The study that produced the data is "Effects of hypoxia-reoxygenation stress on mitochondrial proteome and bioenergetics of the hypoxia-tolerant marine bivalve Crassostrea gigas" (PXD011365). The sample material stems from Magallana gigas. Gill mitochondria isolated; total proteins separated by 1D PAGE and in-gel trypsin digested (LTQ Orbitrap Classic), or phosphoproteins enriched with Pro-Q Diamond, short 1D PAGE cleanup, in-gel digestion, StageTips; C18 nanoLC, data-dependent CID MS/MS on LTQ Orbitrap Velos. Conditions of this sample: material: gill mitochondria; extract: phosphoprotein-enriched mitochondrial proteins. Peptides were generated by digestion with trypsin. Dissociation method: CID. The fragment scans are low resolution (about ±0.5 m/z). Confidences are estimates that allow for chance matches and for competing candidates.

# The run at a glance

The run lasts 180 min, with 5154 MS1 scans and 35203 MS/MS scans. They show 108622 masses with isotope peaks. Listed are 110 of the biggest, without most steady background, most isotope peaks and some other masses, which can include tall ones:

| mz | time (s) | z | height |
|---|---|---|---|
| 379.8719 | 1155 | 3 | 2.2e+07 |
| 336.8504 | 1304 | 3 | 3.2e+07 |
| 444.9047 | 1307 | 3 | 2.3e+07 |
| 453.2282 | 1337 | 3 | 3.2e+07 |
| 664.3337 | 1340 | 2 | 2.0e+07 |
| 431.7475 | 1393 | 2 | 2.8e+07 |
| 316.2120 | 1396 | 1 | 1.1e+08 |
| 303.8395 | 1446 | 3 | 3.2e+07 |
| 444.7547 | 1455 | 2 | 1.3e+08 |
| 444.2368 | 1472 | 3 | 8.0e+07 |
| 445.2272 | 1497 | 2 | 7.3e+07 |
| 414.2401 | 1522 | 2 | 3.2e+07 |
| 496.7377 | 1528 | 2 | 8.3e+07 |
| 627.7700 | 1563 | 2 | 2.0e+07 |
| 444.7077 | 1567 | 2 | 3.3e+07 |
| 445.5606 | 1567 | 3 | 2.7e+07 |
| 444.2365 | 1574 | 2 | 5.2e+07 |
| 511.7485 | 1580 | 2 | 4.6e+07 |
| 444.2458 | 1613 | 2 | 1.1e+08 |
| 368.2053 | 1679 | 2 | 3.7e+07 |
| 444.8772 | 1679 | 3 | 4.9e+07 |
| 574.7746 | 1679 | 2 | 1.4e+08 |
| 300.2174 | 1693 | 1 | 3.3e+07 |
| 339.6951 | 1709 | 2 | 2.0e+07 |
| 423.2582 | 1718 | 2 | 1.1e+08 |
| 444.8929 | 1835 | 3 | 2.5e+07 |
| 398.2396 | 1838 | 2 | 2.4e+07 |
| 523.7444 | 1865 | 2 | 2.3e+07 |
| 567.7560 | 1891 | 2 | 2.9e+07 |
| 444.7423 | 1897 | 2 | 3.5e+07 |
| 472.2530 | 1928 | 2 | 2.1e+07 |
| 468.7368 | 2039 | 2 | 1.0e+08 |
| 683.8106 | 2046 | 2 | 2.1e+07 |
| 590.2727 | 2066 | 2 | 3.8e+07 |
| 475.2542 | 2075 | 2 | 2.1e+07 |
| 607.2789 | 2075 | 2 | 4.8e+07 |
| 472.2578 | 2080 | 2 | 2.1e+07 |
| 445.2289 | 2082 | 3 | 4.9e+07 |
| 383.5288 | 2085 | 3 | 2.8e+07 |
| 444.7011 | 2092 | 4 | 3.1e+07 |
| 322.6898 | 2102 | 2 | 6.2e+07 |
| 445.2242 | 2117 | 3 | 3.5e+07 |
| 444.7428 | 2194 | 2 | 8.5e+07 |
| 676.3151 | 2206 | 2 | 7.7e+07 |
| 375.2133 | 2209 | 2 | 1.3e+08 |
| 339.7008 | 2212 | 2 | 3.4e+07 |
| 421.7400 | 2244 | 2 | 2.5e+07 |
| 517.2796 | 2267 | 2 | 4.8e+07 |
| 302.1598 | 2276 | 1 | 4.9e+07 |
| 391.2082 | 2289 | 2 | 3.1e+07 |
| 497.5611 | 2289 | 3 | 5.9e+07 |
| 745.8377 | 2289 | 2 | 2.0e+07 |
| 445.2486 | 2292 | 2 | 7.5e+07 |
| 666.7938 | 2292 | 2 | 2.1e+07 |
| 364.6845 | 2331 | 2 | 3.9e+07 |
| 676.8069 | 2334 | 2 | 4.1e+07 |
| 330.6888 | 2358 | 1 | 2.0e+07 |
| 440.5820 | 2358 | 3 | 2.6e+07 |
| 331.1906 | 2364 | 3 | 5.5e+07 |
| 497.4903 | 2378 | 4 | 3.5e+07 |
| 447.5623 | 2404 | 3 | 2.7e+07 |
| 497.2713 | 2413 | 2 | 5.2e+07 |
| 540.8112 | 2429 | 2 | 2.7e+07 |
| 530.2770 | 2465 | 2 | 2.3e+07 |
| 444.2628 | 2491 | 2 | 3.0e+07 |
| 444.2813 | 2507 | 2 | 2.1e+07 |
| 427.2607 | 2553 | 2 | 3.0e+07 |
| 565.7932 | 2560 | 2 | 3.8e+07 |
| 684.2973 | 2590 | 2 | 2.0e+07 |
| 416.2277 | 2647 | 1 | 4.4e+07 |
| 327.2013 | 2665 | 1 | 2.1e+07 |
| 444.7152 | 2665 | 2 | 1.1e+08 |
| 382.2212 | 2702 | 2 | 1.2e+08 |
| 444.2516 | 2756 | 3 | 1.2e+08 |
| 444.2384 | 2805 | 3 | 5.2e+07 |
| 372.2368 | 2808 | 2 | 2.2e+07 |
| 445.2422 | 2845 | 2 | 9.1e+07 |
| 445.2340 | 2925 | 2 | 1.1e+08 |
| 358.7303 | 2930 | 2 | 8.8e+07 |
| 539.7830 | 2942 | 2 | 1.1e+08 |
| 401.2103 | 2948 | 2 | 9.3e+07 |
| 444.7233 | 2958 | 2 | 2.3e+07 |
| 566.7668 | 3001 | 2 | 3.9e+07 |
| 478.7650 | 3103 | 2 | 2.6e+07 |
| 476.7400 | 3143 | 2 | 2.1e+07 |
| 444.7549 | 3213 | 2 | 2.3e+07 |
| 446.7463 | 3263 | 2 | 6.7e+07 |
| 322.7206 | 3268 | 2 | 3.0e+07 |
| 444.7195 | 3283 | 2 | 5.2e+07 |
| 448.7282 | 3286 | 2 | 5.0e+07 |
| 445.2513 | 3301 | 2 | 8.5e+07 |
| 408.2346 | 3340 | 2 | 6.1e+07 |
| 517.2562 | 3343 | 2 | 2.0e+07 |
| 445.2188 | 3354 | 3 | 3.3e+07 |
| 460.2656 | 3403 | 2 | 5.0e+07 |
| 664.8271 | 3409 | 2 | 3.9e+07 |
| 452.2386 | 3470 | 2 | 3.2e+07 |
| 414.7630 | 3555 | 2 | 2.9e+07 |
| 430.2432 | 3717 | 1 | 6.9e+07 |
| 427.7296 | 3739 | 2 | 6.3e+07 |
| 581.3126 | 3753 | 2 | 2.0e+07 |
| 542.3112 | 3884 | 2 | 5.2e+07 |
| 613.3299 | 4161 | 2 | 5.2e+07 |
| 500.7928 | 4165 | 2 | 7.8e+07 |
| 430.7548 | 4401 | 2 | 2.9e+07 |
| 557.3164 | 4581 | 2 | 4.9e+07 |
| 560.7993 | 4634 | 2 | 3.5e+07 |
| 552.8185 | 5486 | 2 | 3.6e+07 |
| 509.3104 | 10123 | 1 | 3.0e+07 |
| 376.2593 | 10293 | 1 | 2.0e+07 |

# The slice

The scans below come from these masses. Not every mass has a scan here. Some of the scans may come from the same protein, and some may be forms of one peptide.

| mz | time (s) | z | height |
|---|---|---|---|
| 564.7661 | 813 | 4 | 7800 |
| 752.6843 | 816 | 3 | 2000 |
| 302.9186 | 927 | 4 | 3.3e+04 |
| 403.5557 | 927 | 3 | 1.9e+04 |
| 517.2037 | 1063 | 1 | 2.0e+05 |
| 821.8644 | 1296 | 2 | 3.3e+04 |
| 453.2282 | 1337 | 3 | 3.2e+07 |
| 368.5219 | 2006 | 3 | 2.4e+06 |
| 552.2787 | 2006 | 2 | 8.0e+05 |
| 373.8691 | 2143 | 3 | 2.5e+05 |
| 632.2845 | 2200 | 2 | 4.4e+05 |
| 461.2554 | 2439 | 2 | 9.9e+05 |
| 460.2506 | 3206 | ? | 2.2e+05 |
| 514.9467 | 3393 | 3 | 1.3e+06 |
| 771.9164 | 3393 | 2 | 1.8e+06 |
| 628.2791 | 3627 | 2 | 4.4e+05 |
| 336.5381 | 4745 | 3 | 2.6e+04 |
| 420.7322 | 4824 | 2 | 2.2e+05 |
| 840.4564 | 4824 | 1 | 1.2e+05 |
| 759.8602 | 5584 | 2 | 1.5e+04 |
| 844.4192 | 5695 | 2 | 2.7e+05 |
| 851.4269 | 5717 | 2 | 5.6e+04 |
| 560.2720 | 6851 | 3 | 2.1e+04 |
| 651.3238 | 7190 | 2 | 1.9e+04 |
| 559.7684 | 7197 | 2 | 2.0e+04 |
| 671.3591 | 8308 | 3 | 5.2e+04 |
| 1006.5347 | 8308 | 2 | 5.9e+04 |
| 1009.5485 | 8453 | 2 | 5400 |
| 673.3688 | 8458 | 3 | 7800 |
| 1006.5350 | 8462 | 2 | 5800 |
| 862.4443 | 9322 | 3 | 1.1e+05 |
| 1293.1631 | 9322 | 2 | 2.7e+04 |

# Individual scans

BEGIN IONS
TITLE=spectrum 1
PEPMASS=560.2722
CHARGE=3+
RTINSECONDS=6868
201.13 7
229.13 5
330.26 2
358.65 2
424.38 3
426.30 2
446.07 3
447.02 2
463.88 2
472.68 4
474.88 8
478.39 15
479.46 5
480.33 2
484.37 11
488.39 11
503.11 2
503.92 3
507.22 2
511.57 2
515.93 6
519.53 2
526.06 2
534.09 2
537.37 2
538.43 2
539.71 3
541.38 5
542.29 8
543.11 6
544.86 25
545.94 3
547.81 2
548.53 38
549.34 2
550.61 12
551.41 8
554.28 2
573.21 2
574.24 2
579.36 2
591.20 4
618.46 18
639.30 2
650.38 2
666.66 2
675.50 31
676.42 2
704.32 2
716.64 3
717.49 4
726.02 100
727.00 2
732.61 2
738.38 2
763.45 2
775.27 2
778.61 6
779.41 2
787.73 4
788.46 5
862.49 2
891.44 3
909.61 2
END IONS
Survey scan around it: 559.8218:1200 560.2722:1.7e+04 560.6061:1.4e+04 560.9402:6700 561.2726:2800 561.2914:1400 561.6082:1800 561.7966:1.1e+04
Candidate peptides:
  DLTNFIQMHYSPGR [99%]
Protein: Mitochondrial-processing peptidase subunit beta (A0A8W8LKQ2, Magallana gigas)
Peak labels:
mz,ion
201.13,a_2
229.13,b_2
330.26,b_3
424.38,y_7++
478.39,y_12-H2O+++
484.37,y_12+++
488.39,y_8++
544.86,y_9++
550.61,b_9++
579.36,y_5
591.20,b_5
618.46,y_10++
675.50,y_11++
726.02,y_12++

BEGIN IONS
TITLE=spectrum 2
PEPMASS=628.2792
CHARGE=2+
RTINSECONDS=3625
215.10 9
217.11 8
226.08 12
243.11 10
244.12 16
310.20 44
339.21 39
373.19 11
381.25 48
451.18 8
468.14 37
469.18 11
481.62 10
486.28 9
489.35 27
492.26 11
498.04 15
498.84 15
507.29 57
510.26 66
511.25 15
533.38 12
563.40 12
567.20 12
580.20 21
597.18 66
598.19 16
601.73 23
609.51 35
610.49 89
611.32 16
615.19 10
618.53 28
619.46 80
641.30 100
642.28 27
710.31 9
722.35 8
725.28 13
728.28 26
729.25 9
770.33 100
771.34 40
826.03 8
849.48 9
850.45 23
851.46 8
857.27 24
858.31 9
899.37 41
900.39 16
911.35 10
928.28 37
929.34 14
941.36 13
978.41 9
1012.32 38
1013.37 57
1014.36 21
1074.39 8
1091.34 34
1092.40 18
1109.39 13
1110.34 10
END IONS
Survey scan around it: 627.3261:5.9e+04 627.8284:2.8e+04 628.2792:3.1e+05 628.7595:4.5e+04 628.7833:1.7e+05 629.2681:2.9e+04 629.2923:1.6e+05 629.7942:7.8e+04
Candidate peptides:
  ELNEEMEAYK [99%]
Protein: Radixin (CGI_10017309, K1PUJ1, Magallana gigas)
Peak labels:
mz,ion
215.10,a_2
243.11,b_2
310.20,y_2
339.21,b_3-H2O
381.25,y_3
468.14,b_4-H2O
486.28,b_4
492.26,y_4-H2O
507.29,y_8++
510.26,y_4
511.25,y_4 13C
615.19,b_5
619.46,p-H2O++
641.30,y_5
642.28,y_5 13C
728.28,b_6-H2O
770.33,y_6
771.34,y_6 13C
857.27,b_7-H2O
899.37,y_7
900.39,y_7 13C
1013.37,y_8
1014.36,y_8 13C
1109.39,b_9
1110.34,b_9 13C

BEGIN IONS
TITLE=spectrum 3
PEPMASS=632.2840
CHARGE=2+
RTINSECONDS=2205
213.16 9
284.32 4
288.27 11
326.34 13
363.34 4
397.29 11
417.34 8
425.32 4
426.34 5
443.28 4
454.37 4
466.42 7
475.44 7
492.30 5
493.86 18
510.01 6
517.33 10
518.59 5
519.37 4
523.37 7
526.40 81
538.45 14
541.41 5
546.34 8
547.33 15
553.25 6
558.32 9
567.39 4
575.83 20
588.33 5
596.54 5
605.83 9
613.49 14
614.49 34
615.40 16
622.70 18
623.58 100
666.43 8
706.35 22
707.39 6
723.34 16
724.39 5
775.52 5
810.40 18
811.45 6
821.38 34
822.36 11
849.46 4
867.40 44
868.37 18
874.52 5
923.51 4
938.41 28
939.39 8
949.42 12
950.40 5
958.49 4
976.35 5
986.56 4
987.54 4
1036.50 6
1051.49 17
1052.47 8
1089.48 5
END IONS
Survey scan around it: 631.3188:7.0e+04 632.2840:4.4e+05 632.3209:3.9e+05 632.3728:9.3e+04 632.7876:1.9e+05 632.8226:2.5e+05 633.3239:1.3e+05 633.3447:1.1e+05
Candidate peptides:
  LGGSQDC[Carbamidomethyl]EELR [99%]
Protein: Programmed cell death protein 10 dimerisation domain-containing protein (A0A8W8IU18, Magallana gigas)
Peak labels:
mz,ion
288.27,y_2
417.34,y_3
425.32,b_5-H2O
426.34,b_5-NH3
443.28,b_5
475.44,y_7++
538.45,y_9-H2O++
546.34,y_4
547.33,y_9++
558.32,b_6
575.83,y_10++
623.58,p-H2O++
706.35,y_5
707.39,y_5 13C
821.38,y_6
822.36,y_6 13C
949.42,y_7
950.40,y_7 13C
958.49,b_9-H2O
976.35,b_9
1036.50,y_8
1089.48,b_10

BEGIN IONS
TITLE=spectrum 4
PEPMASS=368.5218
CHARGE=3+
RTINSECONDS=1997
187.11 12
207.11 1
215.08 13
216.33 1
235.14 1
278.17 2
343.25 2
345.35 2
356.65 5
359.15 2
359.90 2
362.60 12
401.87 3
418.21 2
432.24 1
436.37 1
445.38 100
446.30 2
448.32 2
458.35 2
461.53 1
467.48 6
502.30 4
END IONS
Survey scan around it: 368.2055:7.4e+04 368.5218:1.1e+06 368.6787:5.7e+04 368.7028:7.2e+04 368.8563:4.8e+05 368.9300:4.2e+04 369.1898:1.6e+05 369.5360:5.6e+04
Candidate peptides:
  DVSLKEPC[Carbamidomethyl]R [95%]
Protein: Mitochondrial-processing peptidase subunit beta (A0A8W8LKQ2, Magallana gigas)
Peak labels:
mz,ion
187.11,a_2
215.08,b_2
345.35,y_5++
362.60,p-H2O+++
401.87,y_6++
445.38,y_7++

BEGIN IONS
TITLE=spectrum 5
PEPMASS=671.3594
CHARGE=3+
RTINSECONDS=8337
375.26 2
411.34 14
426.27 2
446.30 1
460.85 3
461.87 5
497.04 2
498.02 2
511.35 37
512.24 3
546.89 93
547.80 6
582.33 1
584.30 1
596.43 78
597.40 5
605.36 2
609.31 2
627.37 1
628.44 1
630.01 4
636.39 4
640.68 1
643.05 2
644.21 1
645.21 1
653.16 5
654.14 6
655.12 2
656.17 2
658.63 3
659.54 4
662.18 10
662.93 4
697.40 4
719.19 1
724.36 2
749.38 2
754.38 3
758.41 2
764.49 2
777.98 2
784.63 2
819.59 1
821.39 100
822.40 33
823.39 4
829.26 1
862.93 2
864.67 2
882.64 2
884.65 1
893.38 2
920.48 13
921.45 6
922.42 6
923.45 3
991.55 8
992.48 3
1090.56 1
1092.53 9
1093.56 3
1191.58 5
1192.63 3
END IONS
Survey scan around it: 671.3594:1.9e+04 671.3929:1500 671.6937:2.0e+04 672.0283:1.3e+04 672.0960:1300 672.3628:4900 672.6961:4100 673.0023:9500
Candidate peptides:
  C[Carbamidomethyl]PALAAIGPAVAVPDYASLR [99%]
Protein: Mitochondrial-processing peptidase subunit beta (A0A8W8LKQ2, Magallana gigas)
Peak labels:
mz,ion
411.34,y_7++
460.85,y_8++
461.87,b_10++
511.35,b_11++
546.89,b_12++
596.43,b_13++
630.01,y_12++
658.63,y_13++
697.40,b_7
754.38,b_8
821.39,y_7
822.40,y_7 13C
920.48,y_8
921.45,y_8 13C
922.42,b_10
923.45,b_10 13C
991.55,y_9
992.48,y_9 13C
1090.56,y_10
1092.53,b_12
1093.56,b_12 13C
1191.58,b_13
1192.63,b_13 13C

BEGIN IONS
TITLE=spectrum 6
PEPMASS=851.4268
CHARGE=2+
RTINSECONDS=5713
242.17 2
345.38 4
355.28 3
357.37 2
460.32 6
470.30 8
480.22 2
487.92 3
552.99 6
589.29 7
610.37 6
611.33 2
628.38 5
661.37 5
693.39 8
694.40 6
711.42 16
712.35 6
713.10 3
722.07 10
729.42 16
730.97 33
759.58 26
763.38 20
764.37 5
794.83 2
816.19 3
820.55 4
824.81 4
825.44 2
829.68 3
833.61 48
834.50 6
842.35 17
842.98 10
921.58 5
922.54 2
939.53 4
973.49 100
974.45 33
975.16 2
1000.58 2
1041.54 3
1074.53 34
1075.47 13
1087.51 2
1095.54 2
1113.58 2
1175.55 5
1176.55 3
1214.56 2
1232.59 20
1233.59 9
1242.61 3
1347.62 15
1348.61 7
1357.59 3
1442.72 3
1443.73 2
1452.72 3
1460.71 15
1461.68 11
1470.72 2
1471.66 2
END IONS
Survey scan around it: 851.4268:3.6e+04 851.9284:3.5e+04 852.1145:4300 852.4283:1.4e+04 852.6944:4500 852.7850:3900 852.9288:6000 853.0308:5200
Candidate peptides:
  LQLDGTTPIC[Propionamide]EDIGR [90%]
Protein: Mitochondrial-processing peptidase subunit beta (A0A8W8LKQ2, Magallana gigas)
Peak labels:
mz,ion
242.17,b_2
355.28,b_3
460.32,y_4
470.30,b_4
589.29,y_5
610.37,b_6-H2O
628.38,b_6
711.42,b_7-H2O
722.07,y_13-H2O++
729.42,b_7
730.97,y_13++
763.38,y_6
764.37,y_6 13C
842.35,p-H2O++
921.58,b_9-H2O
939.53,b_9
973.49,y_8
974.45,y_8 13C
1074.53,y_9
1075.47,y_9 13C
1095.54,b_10-H2O
1113.58,b_10
1175.55,y_10
1176.55,y_10 13C
1214.56,y_11-H2O
1232.59,y_11
1233.59,y_11 13C
1242.61,b_11
1347.62,y_12
1348.61,y_12 13C
1357.59,b_12
1452.72,b_13-H2O
1460.71,y_13
1461.68,y_13 13C
1470.72,b_13
1471.66,b_13 13C

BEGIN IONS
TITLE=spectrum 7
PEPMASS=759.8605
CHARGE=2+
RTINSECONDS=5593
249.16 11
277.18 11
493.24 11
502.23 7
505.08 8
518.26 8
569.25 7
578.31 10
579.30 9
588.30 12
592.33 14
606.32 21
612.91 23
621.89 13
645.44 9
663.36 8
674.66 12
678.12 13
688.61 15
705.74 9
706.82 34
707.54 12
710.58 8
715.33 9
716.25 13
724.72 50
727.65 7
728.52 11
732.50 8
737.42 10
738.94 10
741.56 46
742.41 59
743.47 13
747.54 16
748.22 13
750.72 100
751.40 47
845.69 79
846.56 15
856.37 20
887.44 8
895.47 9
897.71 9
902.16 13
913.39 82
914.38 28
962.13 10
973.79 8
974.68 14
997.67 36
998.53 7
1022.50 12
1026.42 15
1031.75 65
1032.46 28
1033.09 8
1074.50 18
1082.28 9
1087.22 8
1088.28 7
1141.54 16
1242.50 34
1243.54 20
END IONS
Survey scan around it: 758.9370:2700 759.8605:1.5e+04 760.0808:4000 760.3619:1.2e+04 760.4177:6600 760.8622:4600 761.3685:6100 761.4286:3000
Candidate peptides:
  YLTDLGTYNAMEK [99%]
Protein: NOL1/NOP2/Sun domain family member 4 (A0A8W8JCZ5, Magallana gigas)
Peak labels:
mz,ion
249.16,a_2
277.18,b_2
493.24,b_4
578.31,a_5
588.30,b_5-H2O
592.33,y_5
606.32,b_5
621.89,y_11++
663.36,b_6
750.72,p-H2O++
856.37,y_7
913.39,y_8
914.38,y_8 13C
1026.42,y_9
1141.54,y_10
1242.50,y_11

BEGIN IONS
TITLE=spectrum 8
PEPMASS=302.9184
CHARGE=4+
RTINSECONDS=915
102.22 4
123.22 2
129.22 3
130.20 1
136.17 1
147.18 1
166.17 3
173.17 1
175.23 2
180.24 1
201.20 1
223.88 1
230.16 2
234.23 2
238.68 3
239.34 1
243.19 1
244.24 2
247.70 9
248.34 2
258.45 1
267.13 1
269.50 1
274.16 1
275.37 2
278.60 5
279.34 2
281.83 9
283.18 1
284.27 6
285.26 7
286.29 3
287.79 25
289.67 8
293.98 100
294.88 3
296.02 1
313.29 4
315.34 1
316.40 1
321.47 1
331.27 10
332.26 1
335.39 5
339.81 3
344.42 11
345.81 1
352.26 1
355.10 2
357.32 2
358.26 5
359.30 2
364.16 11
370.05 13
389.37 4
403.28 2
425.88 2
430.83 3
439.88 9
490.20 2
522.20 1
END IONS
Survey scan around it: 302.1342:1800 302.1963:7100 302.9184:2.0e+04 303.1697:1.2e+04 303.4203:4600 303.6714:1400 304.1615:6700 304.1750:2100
Candidate peptides:
  TKEYLKDPSK [99%]
Protein: 60S acidic ribosomal protein P0 (CGI_10010682, K1QWX2, Magallana gigas)
Peak labels:
mz,ion
230.16,b_2
234.23,y_2
287.79,y_5++
293.98,b_7+++
331.27,y_3
344.42,y_6++
370.05,y_9+++
439.88,b_7++

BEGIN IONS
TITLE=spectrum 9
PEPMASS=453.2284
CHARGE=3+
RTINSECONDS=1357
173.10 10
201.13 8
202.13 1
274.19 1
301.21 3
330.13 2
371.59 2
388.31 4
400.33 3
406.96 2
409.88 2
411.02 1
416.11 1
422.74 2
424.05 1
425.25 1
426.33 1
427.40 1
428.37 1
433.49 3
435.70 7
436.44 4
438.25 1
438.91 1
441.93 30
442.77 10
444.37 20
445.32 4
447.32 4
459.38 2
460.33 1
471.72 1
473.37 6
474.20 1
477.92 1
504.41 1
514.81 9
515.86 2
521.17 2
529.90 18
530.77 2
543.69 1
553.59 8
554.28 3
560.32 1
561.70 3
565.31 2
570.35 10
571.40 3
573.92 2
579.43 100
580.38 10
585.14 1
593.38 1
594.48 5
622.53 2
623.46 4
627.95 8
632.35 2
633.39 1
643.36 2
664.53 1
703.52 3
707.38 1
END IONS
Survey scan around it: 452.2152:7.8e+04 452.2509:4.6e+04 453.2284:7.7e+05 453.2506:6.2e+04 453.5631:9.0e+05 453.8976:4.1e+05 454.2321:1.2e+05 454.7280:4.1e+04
Candidate peptides: none found

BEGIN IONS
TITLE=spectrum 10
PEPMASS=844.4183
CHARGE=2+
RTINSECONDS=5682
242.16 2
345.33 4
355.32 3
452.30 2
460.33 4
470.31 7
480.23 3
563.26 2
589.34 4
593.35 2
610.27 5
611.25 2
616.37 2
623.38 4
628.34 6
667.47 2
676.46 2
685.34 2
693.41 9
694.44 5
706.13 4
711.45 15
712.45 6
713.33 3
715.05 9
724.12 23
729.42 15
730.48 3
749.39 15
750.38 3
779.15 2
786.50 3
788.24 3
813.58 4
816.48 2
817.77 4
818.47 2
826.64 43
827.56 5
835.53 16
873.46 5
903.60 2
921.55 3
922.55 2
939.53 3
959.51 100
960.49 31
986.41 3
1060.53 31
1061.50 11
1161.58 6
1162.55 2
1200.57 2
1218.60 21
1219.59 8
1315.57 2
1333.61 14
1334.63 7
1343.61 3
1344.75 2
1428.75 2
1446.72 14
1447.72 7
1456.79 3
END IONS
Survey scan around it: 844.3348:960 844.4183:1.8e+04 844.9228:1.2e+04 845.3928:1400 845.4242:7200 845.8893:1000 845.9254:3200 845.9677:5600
Compared with scan 6, this peptide measures about 14.02 Da lighter. Recurring here: scan 6's b_2, b_3, b_4, b_6, b_7, b_9, y_4 and y_5. Shifted by that mass: that scan's b_12 to 1343.61, b_13 to 1456.79, y_6 to 749.39, y_8 to 959.51, y_9 to 1060.53.
Candidate peptides:
  LQLDGTTPIC[Carbamidomethyl]EDIGR [99%]
Protein: Mitochondrial-processing peptidase subunit beta (A0A8W8LKQ2, Magallana gigas)
Peak labels:
mz,ion
242.16,b_2
345.33,y_3
355.32,b_3
452.30,b_4-H2O
460.33,y_4
470.31,b_4
480.23,y_8++
589.34,y_5
610.27,b_6-H2O
628.34,b_6
667.47,y_12++
711.45,b_7-H2O
715.05,y_13-H2O++
724.12,y_13++
729.42,b_7
730.48,b_7 13C
749.39,y_6
750.38,y_6 13C
826.64,b_8
827.56,b_8 13C
835.53,p-H2O++
921.55,b_9-H2O
939.53,b_9
959.51,y_8
960.49,y_8 13C
1060.53,y_9
1061.50,y_9 13C
1161.58,y_10
1162.55,y_10 13C
1200.57,y_11-H2O
1218.60,y_11
1219.59,y_11 13C
1315.57,y_12-H2O
1333.61,y_12
1334.63,y_12 13C
1343.61,b_12
1344.75,b_12 13C
1446.72,y_13
1447.72,y_13 13C
1456.79,b_13

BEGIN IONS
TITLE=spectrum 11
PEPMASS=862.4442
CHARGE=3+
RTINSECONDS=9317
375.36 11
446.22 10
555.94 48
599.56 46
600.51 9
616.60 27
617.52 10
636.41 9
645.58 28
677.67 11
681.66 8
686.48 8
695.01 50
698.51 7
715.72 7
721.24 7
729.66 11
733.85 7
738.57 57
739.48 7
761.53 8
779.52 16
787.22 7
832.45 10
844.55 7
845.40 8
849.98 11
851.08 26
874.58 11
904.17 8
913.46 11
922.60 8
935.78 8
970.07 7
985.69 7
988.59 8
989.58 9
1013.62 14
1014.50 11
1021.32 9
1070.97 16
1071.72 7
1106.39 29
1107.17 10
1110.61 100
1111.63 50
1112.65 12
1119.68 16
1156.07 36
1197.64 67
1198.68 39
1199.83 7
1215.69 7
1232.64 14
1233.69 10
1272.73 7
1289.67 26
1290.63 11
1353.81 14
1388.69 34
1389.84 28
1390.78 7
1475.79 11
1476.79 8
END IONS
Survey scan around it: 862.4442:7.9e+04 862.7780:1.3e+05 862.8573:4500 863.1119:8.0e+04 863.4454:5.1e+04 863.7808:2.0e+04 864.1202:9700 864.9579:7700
Candidate peptides:
  VGSSESTLLNMLGVSPFSYGLAVEK [99%]
Protein: 60S acidic ribosomal protein P0 (CGI_10010682, K1QWX2, Magallana gigas)
Peak labels:
mz,ion
375.36,y_3
446.22,y_4
555.94,y_10++
599.56,y_11++
636.41,b_13-H2O++
645.58,b_13++
677.67,y_13++
695.01,b_14++
729.66,b_15-H2O++
733.85,y_14++
738.57,b_15++
779.52,y_7
787.22,b_16++
874.58,b_9
913.46,y_17++
985.69,b_19++
988.59,b_10
1013.62,y_9
1014.50,y_9 13C
1070.97,b_21++
1106.39,b_22++
1110.61,y_10
1111.63,y_10 13C
1119.68,b_11
1156.07,b_23++
1197.64,y_11
1198.68,y_11 13C
1232.64,b_12
1233.69,b_12 13C
1272.73,b_13-NH3
1289.67,b_13
1290.63,b_13 13C
1353.81,y_13
1388.69,b_14
1389.84,b_14 13C
1475.79,b_15
1476.79,b_15 13C

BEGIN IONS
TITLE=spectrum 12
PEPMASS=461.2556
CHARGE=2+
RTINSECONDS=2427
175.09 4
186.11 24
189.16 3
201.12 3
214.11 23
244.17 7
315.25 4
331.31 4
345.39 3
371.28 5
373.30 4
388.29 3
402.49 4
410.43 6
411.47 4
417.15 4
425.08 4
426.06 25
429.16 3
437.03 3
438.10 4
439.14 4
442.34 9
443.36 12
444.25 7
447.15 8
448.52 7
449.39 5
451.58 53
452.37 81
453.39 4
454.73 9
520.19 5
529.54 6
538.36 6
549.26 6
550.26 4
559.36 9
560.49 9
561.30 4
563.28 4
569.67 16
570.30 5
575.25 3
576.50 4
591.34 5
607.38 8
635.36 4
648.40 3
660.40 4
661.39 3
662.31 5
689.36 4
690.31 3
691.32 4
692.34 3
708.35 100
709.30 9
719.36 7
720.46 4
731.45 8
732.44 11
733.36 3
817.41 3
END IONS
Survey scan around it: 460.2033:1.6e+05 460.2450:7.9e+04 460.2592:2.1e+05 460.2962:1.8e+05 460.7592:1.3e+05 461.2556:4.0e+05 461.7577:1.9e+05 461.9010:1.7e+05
Candidate peptides:
  NVTYLPSK [45%]
  other [55%]
Protein: Prohibitin (A0A8W8L3N4, Magallana gigas), if the peptide is right
Peak labels:
mz,ion
186.11,a_2
214.11,b_2
315.25,b_3
331.31,y_3
452.37,p-H2O++
591.34,b_5
607.38,y_5
691.32,y_6-NH3
708.35,y_6
709.30,y_6 13C

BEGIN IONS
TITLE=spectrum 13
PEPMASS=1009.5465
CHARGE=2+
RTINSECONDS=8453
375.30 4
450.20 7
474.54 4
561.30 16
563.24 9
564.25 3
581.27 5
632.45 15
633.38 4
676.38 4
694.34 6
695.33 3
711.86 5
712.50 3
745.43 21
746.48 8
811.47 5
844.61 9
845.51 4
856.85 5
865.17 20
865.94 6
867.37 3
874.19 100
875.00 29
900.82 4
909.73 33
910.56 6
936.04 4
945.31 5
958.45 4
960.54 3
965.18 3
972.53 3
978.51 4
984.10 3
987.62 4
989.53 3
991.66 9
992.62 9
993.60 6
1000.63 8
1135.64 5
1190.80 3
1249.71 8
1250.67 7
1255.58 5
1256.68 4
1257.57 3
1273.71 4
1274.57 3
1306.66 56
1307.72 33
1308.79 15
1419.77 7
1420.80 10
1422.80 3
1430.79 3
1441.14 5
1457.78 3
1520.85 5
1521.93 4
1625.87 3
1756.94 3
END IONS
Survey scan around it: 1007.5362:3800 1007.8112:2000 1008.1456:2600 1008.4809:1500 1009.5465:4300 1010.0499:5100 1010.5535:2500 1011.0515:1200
Candidate peptides:
  LSAPETIGNQYVLASVISR [99%]
Protein: FAD-dependent oxidoreductase domain-containing protein 1 (A0A8W8LD85, Magallana gigas)
Peak labels:
mz,ion
375.30,y_3
561.30,y_5
581.27,b_6-H2O
632.45,y_6
633.38,y_6 13C
694.34,b_7-H2O
712.50,b_7
745.43,y_7
746.48,y_7 13C
844.61,y_8
845.51,y_8 13C
865.17,y_16-H2O++
874.19,y_16++
909.73,y_17++
989.53,y_9-H2O
1000.63,p-H2O++
1135.64,y_10
1249.71,y_11
1250.67,y_11 13C
1255.58,b_12-H2O
1273.71,b_12
1274.57,b_12 13C
1306.66,y_12
1307.72,y_12 13C
1419.77,y_13
1457.78,b_14
1520.85,y_14
1521.93,y_14 13C
1625.87,b_16-H2O
1756.94,b_17

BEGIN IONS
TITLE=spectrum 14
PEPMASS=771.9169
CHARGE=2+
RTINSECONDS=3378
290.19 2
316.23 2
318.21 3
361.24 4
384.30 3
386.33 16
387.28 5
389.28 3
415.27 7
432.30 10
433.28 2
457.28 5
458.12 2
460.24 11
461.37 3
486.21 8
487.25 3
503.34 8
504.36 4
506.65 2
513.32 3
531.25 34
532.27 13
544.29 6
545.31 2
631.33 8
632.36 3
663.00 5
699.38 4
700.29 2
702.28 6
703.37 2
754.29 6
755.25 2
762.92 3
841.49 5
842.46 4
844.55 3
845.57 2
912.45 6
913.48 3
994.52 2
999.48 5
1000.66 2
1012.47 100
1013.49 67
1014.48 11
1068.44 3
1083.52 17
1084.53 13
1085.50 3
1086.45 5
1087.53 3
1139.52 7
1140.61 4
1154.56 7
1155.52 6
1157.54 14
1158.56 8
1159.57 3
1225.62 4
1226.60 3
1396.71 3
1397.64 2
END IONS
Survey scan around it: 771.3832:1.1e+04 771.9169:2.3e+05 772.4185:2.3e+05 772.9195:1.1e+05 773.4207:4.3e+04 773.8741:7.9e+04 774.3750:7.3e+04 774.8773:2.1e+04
Candidate peptides:
  FAVAAAPAAAASSAPAAK [99%]
Protein: 60S acidic ribosomal protein P0 (CGI_10010682, K1QWX2, Magallana gigas)
Peak labels:
mz,ion
290.19,a_3
318.21,b_3
361.24,a_4
386.33,y_4
389.28,b_4
432.30,a_5
457.28,y_5
458.12,y_5 13C
460.24,b_5
461.37,b_5 13C
503.34,a_6
513.32,b_6-H2O
531.25,b_6
532.27,b_6 13C
544.29,y_6
545.31,y_6 13C
631.33,y_7
632.36,y_7 13C
663.00,y_16++
699.38,b_8
700.29,b_8 13C
702.28,y_8
703.37,y_8 13C
762.92,p-H2O++
841.49,b_10
844.55,y_10
912.45,b_11
913.48,b_11 13C
994.52,y_12-H2O
999.48,b_12
1000.66,b_12 13C
1012.47,y_12
1013.49,y_12 13C
1068.44,b_13-H2O
1083.52,y_13
1084.53,y_13 13C
1086.45,b_13
1087.53,b_13 13C
1139.52,b_14-H2O
1140.61,b_14-H2O 13C
1154.56,y_14
1155.52,y_14 13C
1157.54,b_14
1158.56,b_14 13C
1225.62,y_15
1396.71,b_17
1397.64,b_17 13C

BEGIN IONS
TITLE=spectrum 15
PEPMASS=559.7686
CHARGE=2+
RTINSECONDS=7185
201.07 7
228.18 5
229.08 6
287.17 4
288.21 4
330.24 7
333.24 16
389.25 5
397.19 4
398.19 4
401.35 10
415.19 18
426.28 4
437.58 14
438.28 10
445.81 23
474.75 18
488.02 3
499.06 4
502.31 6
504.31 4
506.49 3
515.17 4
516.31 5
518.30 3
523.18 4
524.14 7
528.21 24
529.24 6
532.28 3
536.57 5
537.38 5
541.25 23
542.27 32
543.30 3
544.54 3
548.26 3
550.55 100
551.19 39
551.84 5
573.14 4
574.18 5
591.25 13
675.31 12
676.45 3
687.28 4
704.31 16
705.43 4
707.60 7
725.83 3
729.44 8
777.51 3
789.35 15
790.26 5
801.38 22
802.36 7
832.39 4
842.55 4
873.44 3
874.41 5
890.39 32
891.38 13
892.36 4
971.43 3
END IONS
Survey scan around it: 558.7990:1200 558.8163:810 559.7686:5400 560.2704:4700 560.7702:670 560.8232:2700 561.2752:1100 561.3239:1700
Against scan 1, the neutral mass is about 560.27 Da lighter. Recurring here: scan 1's b_2, b_3 and b_5. Moved by the same mass, divided by the ion's charge: that scan's y_12++ to 445.81 (y_7++ here).
Candidate peptides:
  DLTNFIQMH [99%]
Protein: Mitochondrial-processing peptidase subunit beta (A0A8W8LKQ2, Magallana gigas)
Peak labels:
mz,ion
201.07,a_2
229.08,b_2
287.17,y_2
330.24,b_3
397.19,y_3-H2O
398.19,y_3-NH3
415.19,y_3
445.81,y_7++
528.21,y_4
529.24,y_4 13C
550.55,p-H2O++
574.18,b_5-NH3
591.25,b_5
675.31,y_5
676.45,y_5 13C
687.28,b_6-NH3
704.31,b_6
705.43,b_6 13C
789.35,y_6
790.26,y_6 13C
832.39,b_7
873.44,y_7-NH3
890.39,y_7
891.38,y_7 13C

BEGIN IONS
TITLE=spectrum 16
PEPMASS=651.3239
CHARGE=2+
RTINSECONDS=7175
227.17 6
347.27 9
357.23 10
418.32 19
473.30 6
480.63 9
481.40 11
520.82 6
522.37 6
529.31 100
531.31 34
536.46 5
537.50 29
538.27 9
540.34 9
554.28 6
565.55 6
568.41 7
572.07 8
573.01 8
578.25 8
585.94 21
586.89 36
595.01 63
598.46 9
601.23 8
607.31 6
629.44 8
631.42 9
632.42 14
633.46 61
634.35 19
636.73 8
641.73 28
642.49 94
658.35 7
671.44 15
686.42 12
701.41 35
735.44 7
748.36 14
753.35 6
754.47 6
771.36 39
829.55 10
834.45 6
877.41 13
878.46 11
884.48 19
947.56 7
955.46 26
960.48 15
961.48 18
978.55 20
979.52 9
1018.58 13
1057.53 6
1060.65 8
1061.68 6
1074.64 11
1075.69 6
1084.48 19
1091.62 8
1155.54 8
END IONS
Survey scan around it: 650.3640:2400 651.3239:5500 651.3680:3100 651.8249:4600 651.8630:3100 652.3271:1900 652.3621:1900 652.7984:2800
Candidate peptides:
  [Acetyl]-SDPMQGILAEAK [99%]
Protein: Coiled-coil domain-containing protein 81 (A0A8W8J2Z2, Magallana gigas)
Peak labels:
mz,ion
227.17,b_2-H2O
347.27,y_3
418.32,y_4
473.30,b_4
529.31,y_10++
531.31,y_5
586.89,y_11++
601.23,b_5
642.49,p-H2O++
658.35,b_6
701.41,y_7
753.35,b_7-H2O
771.36,b_7
829.55,y_8
884.48,b_8
955.46,b_9
960.48,y_9
1057.53,y_10
1084.48,b_10

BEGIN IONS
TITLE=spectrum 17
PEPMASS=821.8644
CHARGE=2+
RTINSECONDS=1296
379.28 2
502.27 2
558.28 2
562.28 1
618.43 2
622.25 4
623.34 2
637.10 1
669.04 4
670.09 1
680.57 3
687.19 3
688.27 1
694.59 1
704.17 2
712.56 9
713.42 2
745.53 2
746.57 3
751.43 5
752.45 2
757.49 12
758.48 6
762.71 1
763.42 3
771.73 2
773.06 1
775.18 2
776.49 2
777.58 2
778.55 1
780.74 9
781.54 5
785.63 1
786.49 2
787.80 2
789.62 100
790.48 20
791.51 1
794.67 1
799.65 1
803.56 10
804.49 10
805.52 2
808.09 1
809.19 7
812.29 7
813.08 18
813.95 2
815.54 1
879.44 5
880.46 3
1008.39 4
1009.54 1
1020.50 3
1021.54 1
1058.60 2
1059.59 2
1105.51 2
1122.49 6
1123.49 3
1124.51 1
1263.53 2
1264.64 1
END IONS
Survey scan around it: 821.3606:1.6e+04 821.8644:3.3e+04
Candidate peptides:
  SMSTLNEKENEM[Oxidation]GR picked at isotope +1 [99%]
Protein: Radixin (CGI_10017309, K1PUJ1, Magallana gigas)
Peak labels:
mz,ion
618.43,y_10++
622.25,y_5
623.34,y_5 13C
669.04,y_11++
712.56,y_12++
751.43,y_6
752.45,y_6 13C
763.42,b_7
879.44,y_7
880.46,y_7 13C
1008.39,y_8
1009.54,y_8 13C
1020.50,b_9
1021.54,b_9 13C
1105.51,y_9-NH3
1122.49,y_9
1123.49,y_9 13C
1263.53,b_11
1264.64,b_11 13C

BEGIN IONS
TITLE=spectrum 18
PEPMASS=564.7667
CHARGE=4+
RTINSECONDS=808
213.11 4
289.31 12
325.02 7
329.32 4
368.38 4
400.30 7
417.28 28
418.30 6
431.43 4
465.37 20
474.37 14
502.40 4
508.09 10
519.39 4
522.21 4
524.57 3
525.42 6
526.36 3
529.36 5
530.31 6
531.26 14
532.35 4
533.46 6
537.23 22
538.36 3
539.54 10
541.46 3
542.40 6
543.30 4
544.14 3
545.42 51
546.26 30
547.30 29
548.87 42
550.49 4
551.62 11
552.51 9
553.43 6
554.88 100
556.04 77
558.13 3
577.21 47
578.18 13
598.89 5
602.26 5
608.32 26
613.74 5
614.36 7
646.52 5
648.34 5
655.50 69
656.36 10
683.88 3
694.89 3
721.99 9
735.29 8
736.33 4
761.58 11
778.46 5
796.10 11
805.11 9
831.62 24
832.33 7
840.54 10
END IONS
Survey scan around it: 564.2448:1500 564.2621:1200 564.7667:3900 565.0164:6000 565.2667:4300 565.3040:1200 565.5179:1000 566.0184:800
Candidate peptides:
  TSSQKPHSLQTNPDSAC[Carbamidomethyl]GNAR [99%]
Protein: TIR domain-containing protein (A0A8W8I7F0, Magallana gigas)
Peak labels:
mz,ion
289.31,y_5++
417.28,y_4
418.30,y_4 13C
474.37,y_9++
508.09,b_14+++
531.26,y_10++
577.21,y_5
578.18,y_5 13C
648.34,y_6
655.50,b_12++
735.29,y_7
736.33,y_7 13C
761.58,b_14++
796.10,b_15-H2O++
805.11,b_15++
831.62,b_16-H2O++
840.54,b_16++

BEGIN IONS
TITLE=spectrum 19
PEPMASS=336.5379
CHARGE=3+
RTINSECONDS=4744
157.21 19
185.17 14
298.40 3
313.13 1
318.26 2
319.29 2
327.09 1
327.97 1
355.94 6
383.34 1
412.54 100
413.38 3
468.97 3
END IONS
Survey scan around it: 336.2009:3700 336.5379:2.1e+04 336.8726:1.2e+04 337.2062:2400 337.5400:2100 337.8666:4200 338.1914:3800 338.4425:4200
Candidate peptides:
  AIIDVLAHR [99%]
Protein: Annexin (A0A8W8MLT7, Magallana gigas)
Peak labels:
mz,ion
157.21,a_2 or y_1-H2O
185.17,b_2
355.94,y_6++
412.54,y_7++
468.97,y_8++

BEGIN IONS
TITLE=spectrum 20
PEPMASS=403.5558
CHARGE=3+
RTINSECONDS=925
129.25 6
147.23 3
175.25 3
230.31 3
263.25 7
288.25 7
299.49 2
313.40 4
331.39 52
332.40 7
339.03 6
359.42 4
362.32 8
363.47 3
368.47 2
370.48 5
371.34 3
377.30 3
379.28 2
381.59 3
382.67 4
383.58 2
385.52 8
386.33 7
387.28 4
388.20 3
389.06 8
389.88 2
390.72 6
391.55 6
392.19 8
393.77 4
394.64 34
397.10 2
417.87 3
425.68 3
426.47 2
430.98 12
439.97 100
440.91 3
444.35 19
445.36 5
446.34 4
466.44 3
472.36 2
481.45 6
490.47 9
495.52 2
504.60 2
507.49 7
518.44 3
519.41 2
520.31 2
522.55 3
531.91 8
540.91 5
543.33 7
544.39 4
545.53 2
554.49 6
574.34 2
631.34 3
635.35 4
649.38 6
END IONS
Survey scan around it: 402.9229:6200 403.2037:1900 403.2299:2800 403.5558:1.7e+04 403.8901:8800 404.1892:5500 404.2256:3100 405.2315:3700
Candidate peptides:
  TKEYLKDPSK [99%]
Protein: 60S acidic ribosomal protein P0 (CGI_10010682, K1QWX2, Magallana gigas)
Peak labels:
mz,ion
331.39,y_3
430.98,b_7-H2O++
439.97,b_7++
490.47,y_8++
574.34,y_5
635.35,b_5

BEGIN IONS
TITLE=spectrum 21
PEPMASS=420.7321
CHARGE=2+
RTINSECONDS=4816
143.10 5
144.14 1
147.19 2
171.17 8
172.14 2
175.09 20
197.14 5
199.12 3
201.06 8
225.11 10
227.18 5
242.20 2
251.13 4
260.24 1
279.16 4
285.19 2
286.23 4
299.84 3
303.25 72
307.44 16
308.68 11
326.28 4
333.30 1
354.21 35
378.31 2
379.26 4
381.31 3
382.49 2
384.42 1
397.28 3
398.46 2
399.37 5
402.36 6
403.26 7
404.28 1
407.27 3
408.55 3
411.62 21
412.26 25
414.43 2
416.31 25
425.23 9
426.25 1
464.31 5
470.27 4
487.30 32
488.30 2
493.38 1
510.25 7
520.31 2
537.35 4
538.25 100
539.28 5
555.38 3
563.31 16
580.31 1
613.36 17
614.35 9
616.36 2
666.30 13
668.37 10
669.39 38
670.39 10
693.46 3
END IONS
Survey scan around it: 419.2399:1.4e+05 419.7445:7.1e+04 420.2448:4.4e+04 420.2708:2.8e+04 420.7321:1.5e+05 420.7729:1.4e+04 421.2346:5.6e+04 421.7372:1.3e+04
Candidate peptides:
  [Gln->pyro-Glu]-QLEALQR [95%]
Protein: Radixin (CGI_10017309, K1PUJ1, Magallana gigas)
Peak labels:
mz,ion
175.09,y_1
197.14,a_2
225.11,b_2
285.19,y_2-H2O
286.23,y_2-NH3
303.25,y_2
354.21,b_3
407.27,b_4-H2O
411.62,p-H2O++
416.31,y_3
425.23,b_4
426.25,b_4 13C
470.27,y_4-NH3
487.30,y_4
488.30,y_4 13C
510.25,a_5
520.31,b_5-H2O
538.25,b_5
539.28,b_5 13C
616.36,y_5
666.30,b_6

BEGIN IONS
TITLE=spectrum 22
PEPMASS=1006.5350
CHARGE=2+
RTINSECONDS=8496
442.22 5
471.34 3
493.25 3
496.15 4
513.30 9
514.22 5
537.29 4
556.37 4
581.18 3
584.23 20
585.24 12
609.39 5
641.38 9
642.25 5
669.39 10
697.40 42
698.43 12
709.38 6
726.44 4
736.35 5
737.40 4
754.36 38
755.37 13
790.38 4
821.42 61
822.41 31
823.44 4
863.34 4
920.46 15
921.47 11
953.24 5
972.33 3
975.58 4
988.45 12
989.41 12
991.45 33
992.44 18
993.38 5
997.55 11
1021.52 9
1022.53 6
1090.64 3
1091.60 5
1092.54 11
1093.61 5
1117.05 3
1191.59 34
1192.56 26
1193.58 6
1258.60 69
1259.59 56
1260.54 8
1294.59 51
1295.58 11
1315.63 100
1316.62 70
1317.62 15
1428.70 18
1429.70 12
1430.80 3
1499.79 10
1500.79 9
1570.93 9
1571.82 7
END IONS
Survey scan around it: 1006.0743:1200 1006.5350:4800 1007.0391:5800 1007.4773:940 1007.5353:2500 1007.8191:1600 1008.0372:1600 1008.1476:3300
The same neutral mass as scan 5, in a different charge state, but 3 min later. Recurring here: scan 5's b_7, b_8, b_12, b_13, y_7, y_8, y_9 and y_10.
Candidate peptides:
  C[Carbamidomethyl]PALAAIGPAVAVPDYASLR [99%]
Protein: Mitochondrial-processing peptidase subunit beta (A0A8W8LKQ2, Magallana gigas)
Peak labels:
mz,ion
442.22,b_4
496.15,b_5-NH3
513.30,b_5
556.37,a_6
581.18,y_11++
584.23,b_6
609.39,y_5
669.39,a_7
697.40,b_7
698.43,b_7 13C
726.44,a_8
736.35,b_8-H2O
754.36,b_8
755.37,b_8 13C
821.42,y_7
822.41,y_7 13C
920.46,y_8
991.45,y_9
992.44,y_9 13C
997.55,p-H2O++
1021.52,b_11
1022.53,b_11 13C
1090.64,y_10
1092.54,b_12
1093.61,b_12 13C
1191.59,b_13
1192.56,b_13 13C
1258.60,y_12
1259.59,y_12 13C
1315.63,y_13
1316.62,y_13 13C
1428.70,y_14
1429.70,y_14 13C
1499.79,y_15
1500.79,y_15 13C
1570.93,y_16
1571.82,y_16 13C

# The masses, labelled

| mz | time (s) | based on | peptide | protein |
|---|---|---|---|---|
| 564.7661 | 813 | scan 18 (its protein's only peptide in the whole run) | TSSQKPHSLQTNPDSAC[Carbamidomethyl]GNAR | TIR domain-containing protein (A0A8W8I7F0) (rests on one peptide) |
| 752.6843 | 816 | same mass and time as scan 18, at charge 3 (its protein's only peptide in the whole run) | TSSQKPHSLQTNPDSAC[Carbamidomethyl]GNAR | TIR domain-containing protein (A0A8W8I7F0) (rests on one peptide) |
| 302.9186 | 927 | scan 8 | TKEYLKDPSK | 60S acidic ribosomal protein P0 (K1QWX2) |
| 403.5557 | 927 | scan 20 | TKEYLKDPSK | 60S acidic ribosomal protein P0 (K1QWX2) |
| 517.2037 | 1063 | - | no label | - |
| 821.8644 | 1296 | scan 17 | SMSTLNEKENEM[Oxidation]GR picked at isotope +1 | Radixin (K1PUJ1) |
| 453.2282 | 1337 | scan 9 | no label | - |
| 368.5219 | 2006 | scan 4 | DVSLKEPC[Carbamidomethyl]R | Mitochondrial-processing peptidase subunit beta (A0A8W8LKQ2) |
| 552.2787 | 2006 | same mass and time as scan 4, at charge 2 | DVSLKEPC[Carbamidomethyl]R | Mitochondrial-processing peptidase subunit beta (A0A8W8LKQ2) |
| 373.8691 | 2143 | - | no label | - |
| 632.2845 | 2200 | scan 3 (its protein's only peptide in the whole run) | LGGSQDC[Carbamidomethyl]EELR | Programmed cell death protein 10 dimerisation domain-containing protein (A0A8W8IU18) (rests on one peptide) |
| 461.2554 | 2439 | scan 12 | NVTYLPSK (only a guess) | Prohibitin (A0A8W8L3N4), if the peptide is right |
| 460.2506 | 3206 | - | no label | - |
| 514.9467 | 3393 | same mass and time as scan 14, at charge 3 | FAVAAAPAAAASSAPAAK | 60S acidic ribosomal protein P0 (K1QWX2) |
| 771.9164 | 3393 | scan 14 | FAVAAAPAAAASSAPAAK | 60S acidic ribosomal protein P0 (K1QWX2) |
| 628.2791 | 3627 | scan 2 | ELNEEMEAYK | Radixin (K1PUJ1) |
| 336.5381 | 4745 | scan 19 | AIIDVLAHR | Annexin (A0A8W8MLT7) |
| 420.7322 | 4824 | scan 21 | [Gln->pyro-Glu]-QLEALQR | Radixin (K1PUJ1) |
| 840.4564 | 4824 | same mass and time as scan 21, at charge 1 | [Gln->pyro-Glu]-QLEALQR | Radixin (K1PUJ1) |
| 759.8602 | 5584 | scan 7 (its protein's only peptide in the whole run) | YLTDLGTYNAMEK | NOL1/NOP2/Sun domain family member 4 (A0A8W8JCZ5) (rests on one peptide) |
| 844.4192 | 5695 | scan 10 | LQLDGTTPIC[Carbamidomethyl]EDIGR | Mitochondrial-processing peptidase subunit beta (A0A8W8LKQ2) |
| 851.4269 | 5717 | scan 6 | LQLDGTTPIC[Propionamide]EDIGR | Mitochondrial-processing peptidase subunit beta (A0A8W8LKQ2) |
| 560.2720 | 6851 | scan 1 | DLTNFIQMHYSPGR | Mitochondrial-processing peptidase subunit beta (A0A8W8LKQ2) |
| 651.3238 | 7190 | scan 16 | [Acetyl]-SDPMQGILAEAK | Coiled-coil domain-containing protein 81 (A0A8W8J2Z2) |
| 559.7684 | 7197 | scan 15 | DLTNFIQMH | Mitochondrial-processing peptidase subunit beta (A0A8W8LKQ2) |
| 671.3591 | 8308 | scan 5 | C[Carbamidomethyl]PALAAIGPAVAVPDYASLR | Mitochondrial-processing peptidase subunit beta (A0A8W8LKQ2) |
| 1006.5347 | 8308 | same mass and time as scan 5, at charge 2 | C[Carbamidomethyl]PALAAIGPAVAVPDYASLR | Mitochondrial-processing peptidase subunit beta (A0A8W8LKQ2) |
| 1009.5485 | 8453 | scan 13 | LSAPETIGNQYVLASVISR | FAD-dependent oxidoreductase domain-containing protein 1 (A0A8W8LD85) |
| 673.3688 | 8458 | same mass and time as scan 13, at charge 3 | LSAPETIGNQYVLASVISR | FAD-dependent oxidoreductase domain-containing protein 1 (A0A8W8LD85) |
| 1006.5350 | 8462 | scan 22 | C[Carbamidomethyl]PALAAIGPAVAVPDYASLR | Mitochondrial-processing peptidase subunit beta (A0A8W8LKQ2) |
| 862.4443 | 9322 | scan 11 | VGSSESTLLNMLGVSPFSYGLAVEK | 60S acidic ribosomal protein P0 (K1QWX2) |
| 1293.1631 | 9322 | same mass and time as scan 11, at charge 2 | VGSSESTLLNMLGVSPFSYGLAVEK | 60S acidic ribosomal protein P0 (K1QWX2) |

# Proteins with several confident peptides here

- Scans 1, 4, 5, 6, 10, 15 and 22: 5 peptides of Mitochondrial-processing peptidase subunit beta (A0A8W8LKQ2, Magallana gigas). These scans cover residues 210-223, 259-267, 399-413 and 451-470 of its 478 residues.
- Scans 2, 17 and 21: 3 peptides of Radixin (CGI_10017309, K1PUJ1, Magallana gigas). These scans cover residues 384-393, 441-454 and 532-538 of its 588 residues.
- Scans 8, 11, 14 and 20: 3 peptides of 60S acidic ribosomal protein P0 (CGI_10010682, K1QWX2, Magallana gigas). These scans cover residues 167-191 and 265-292 of its 314 residues.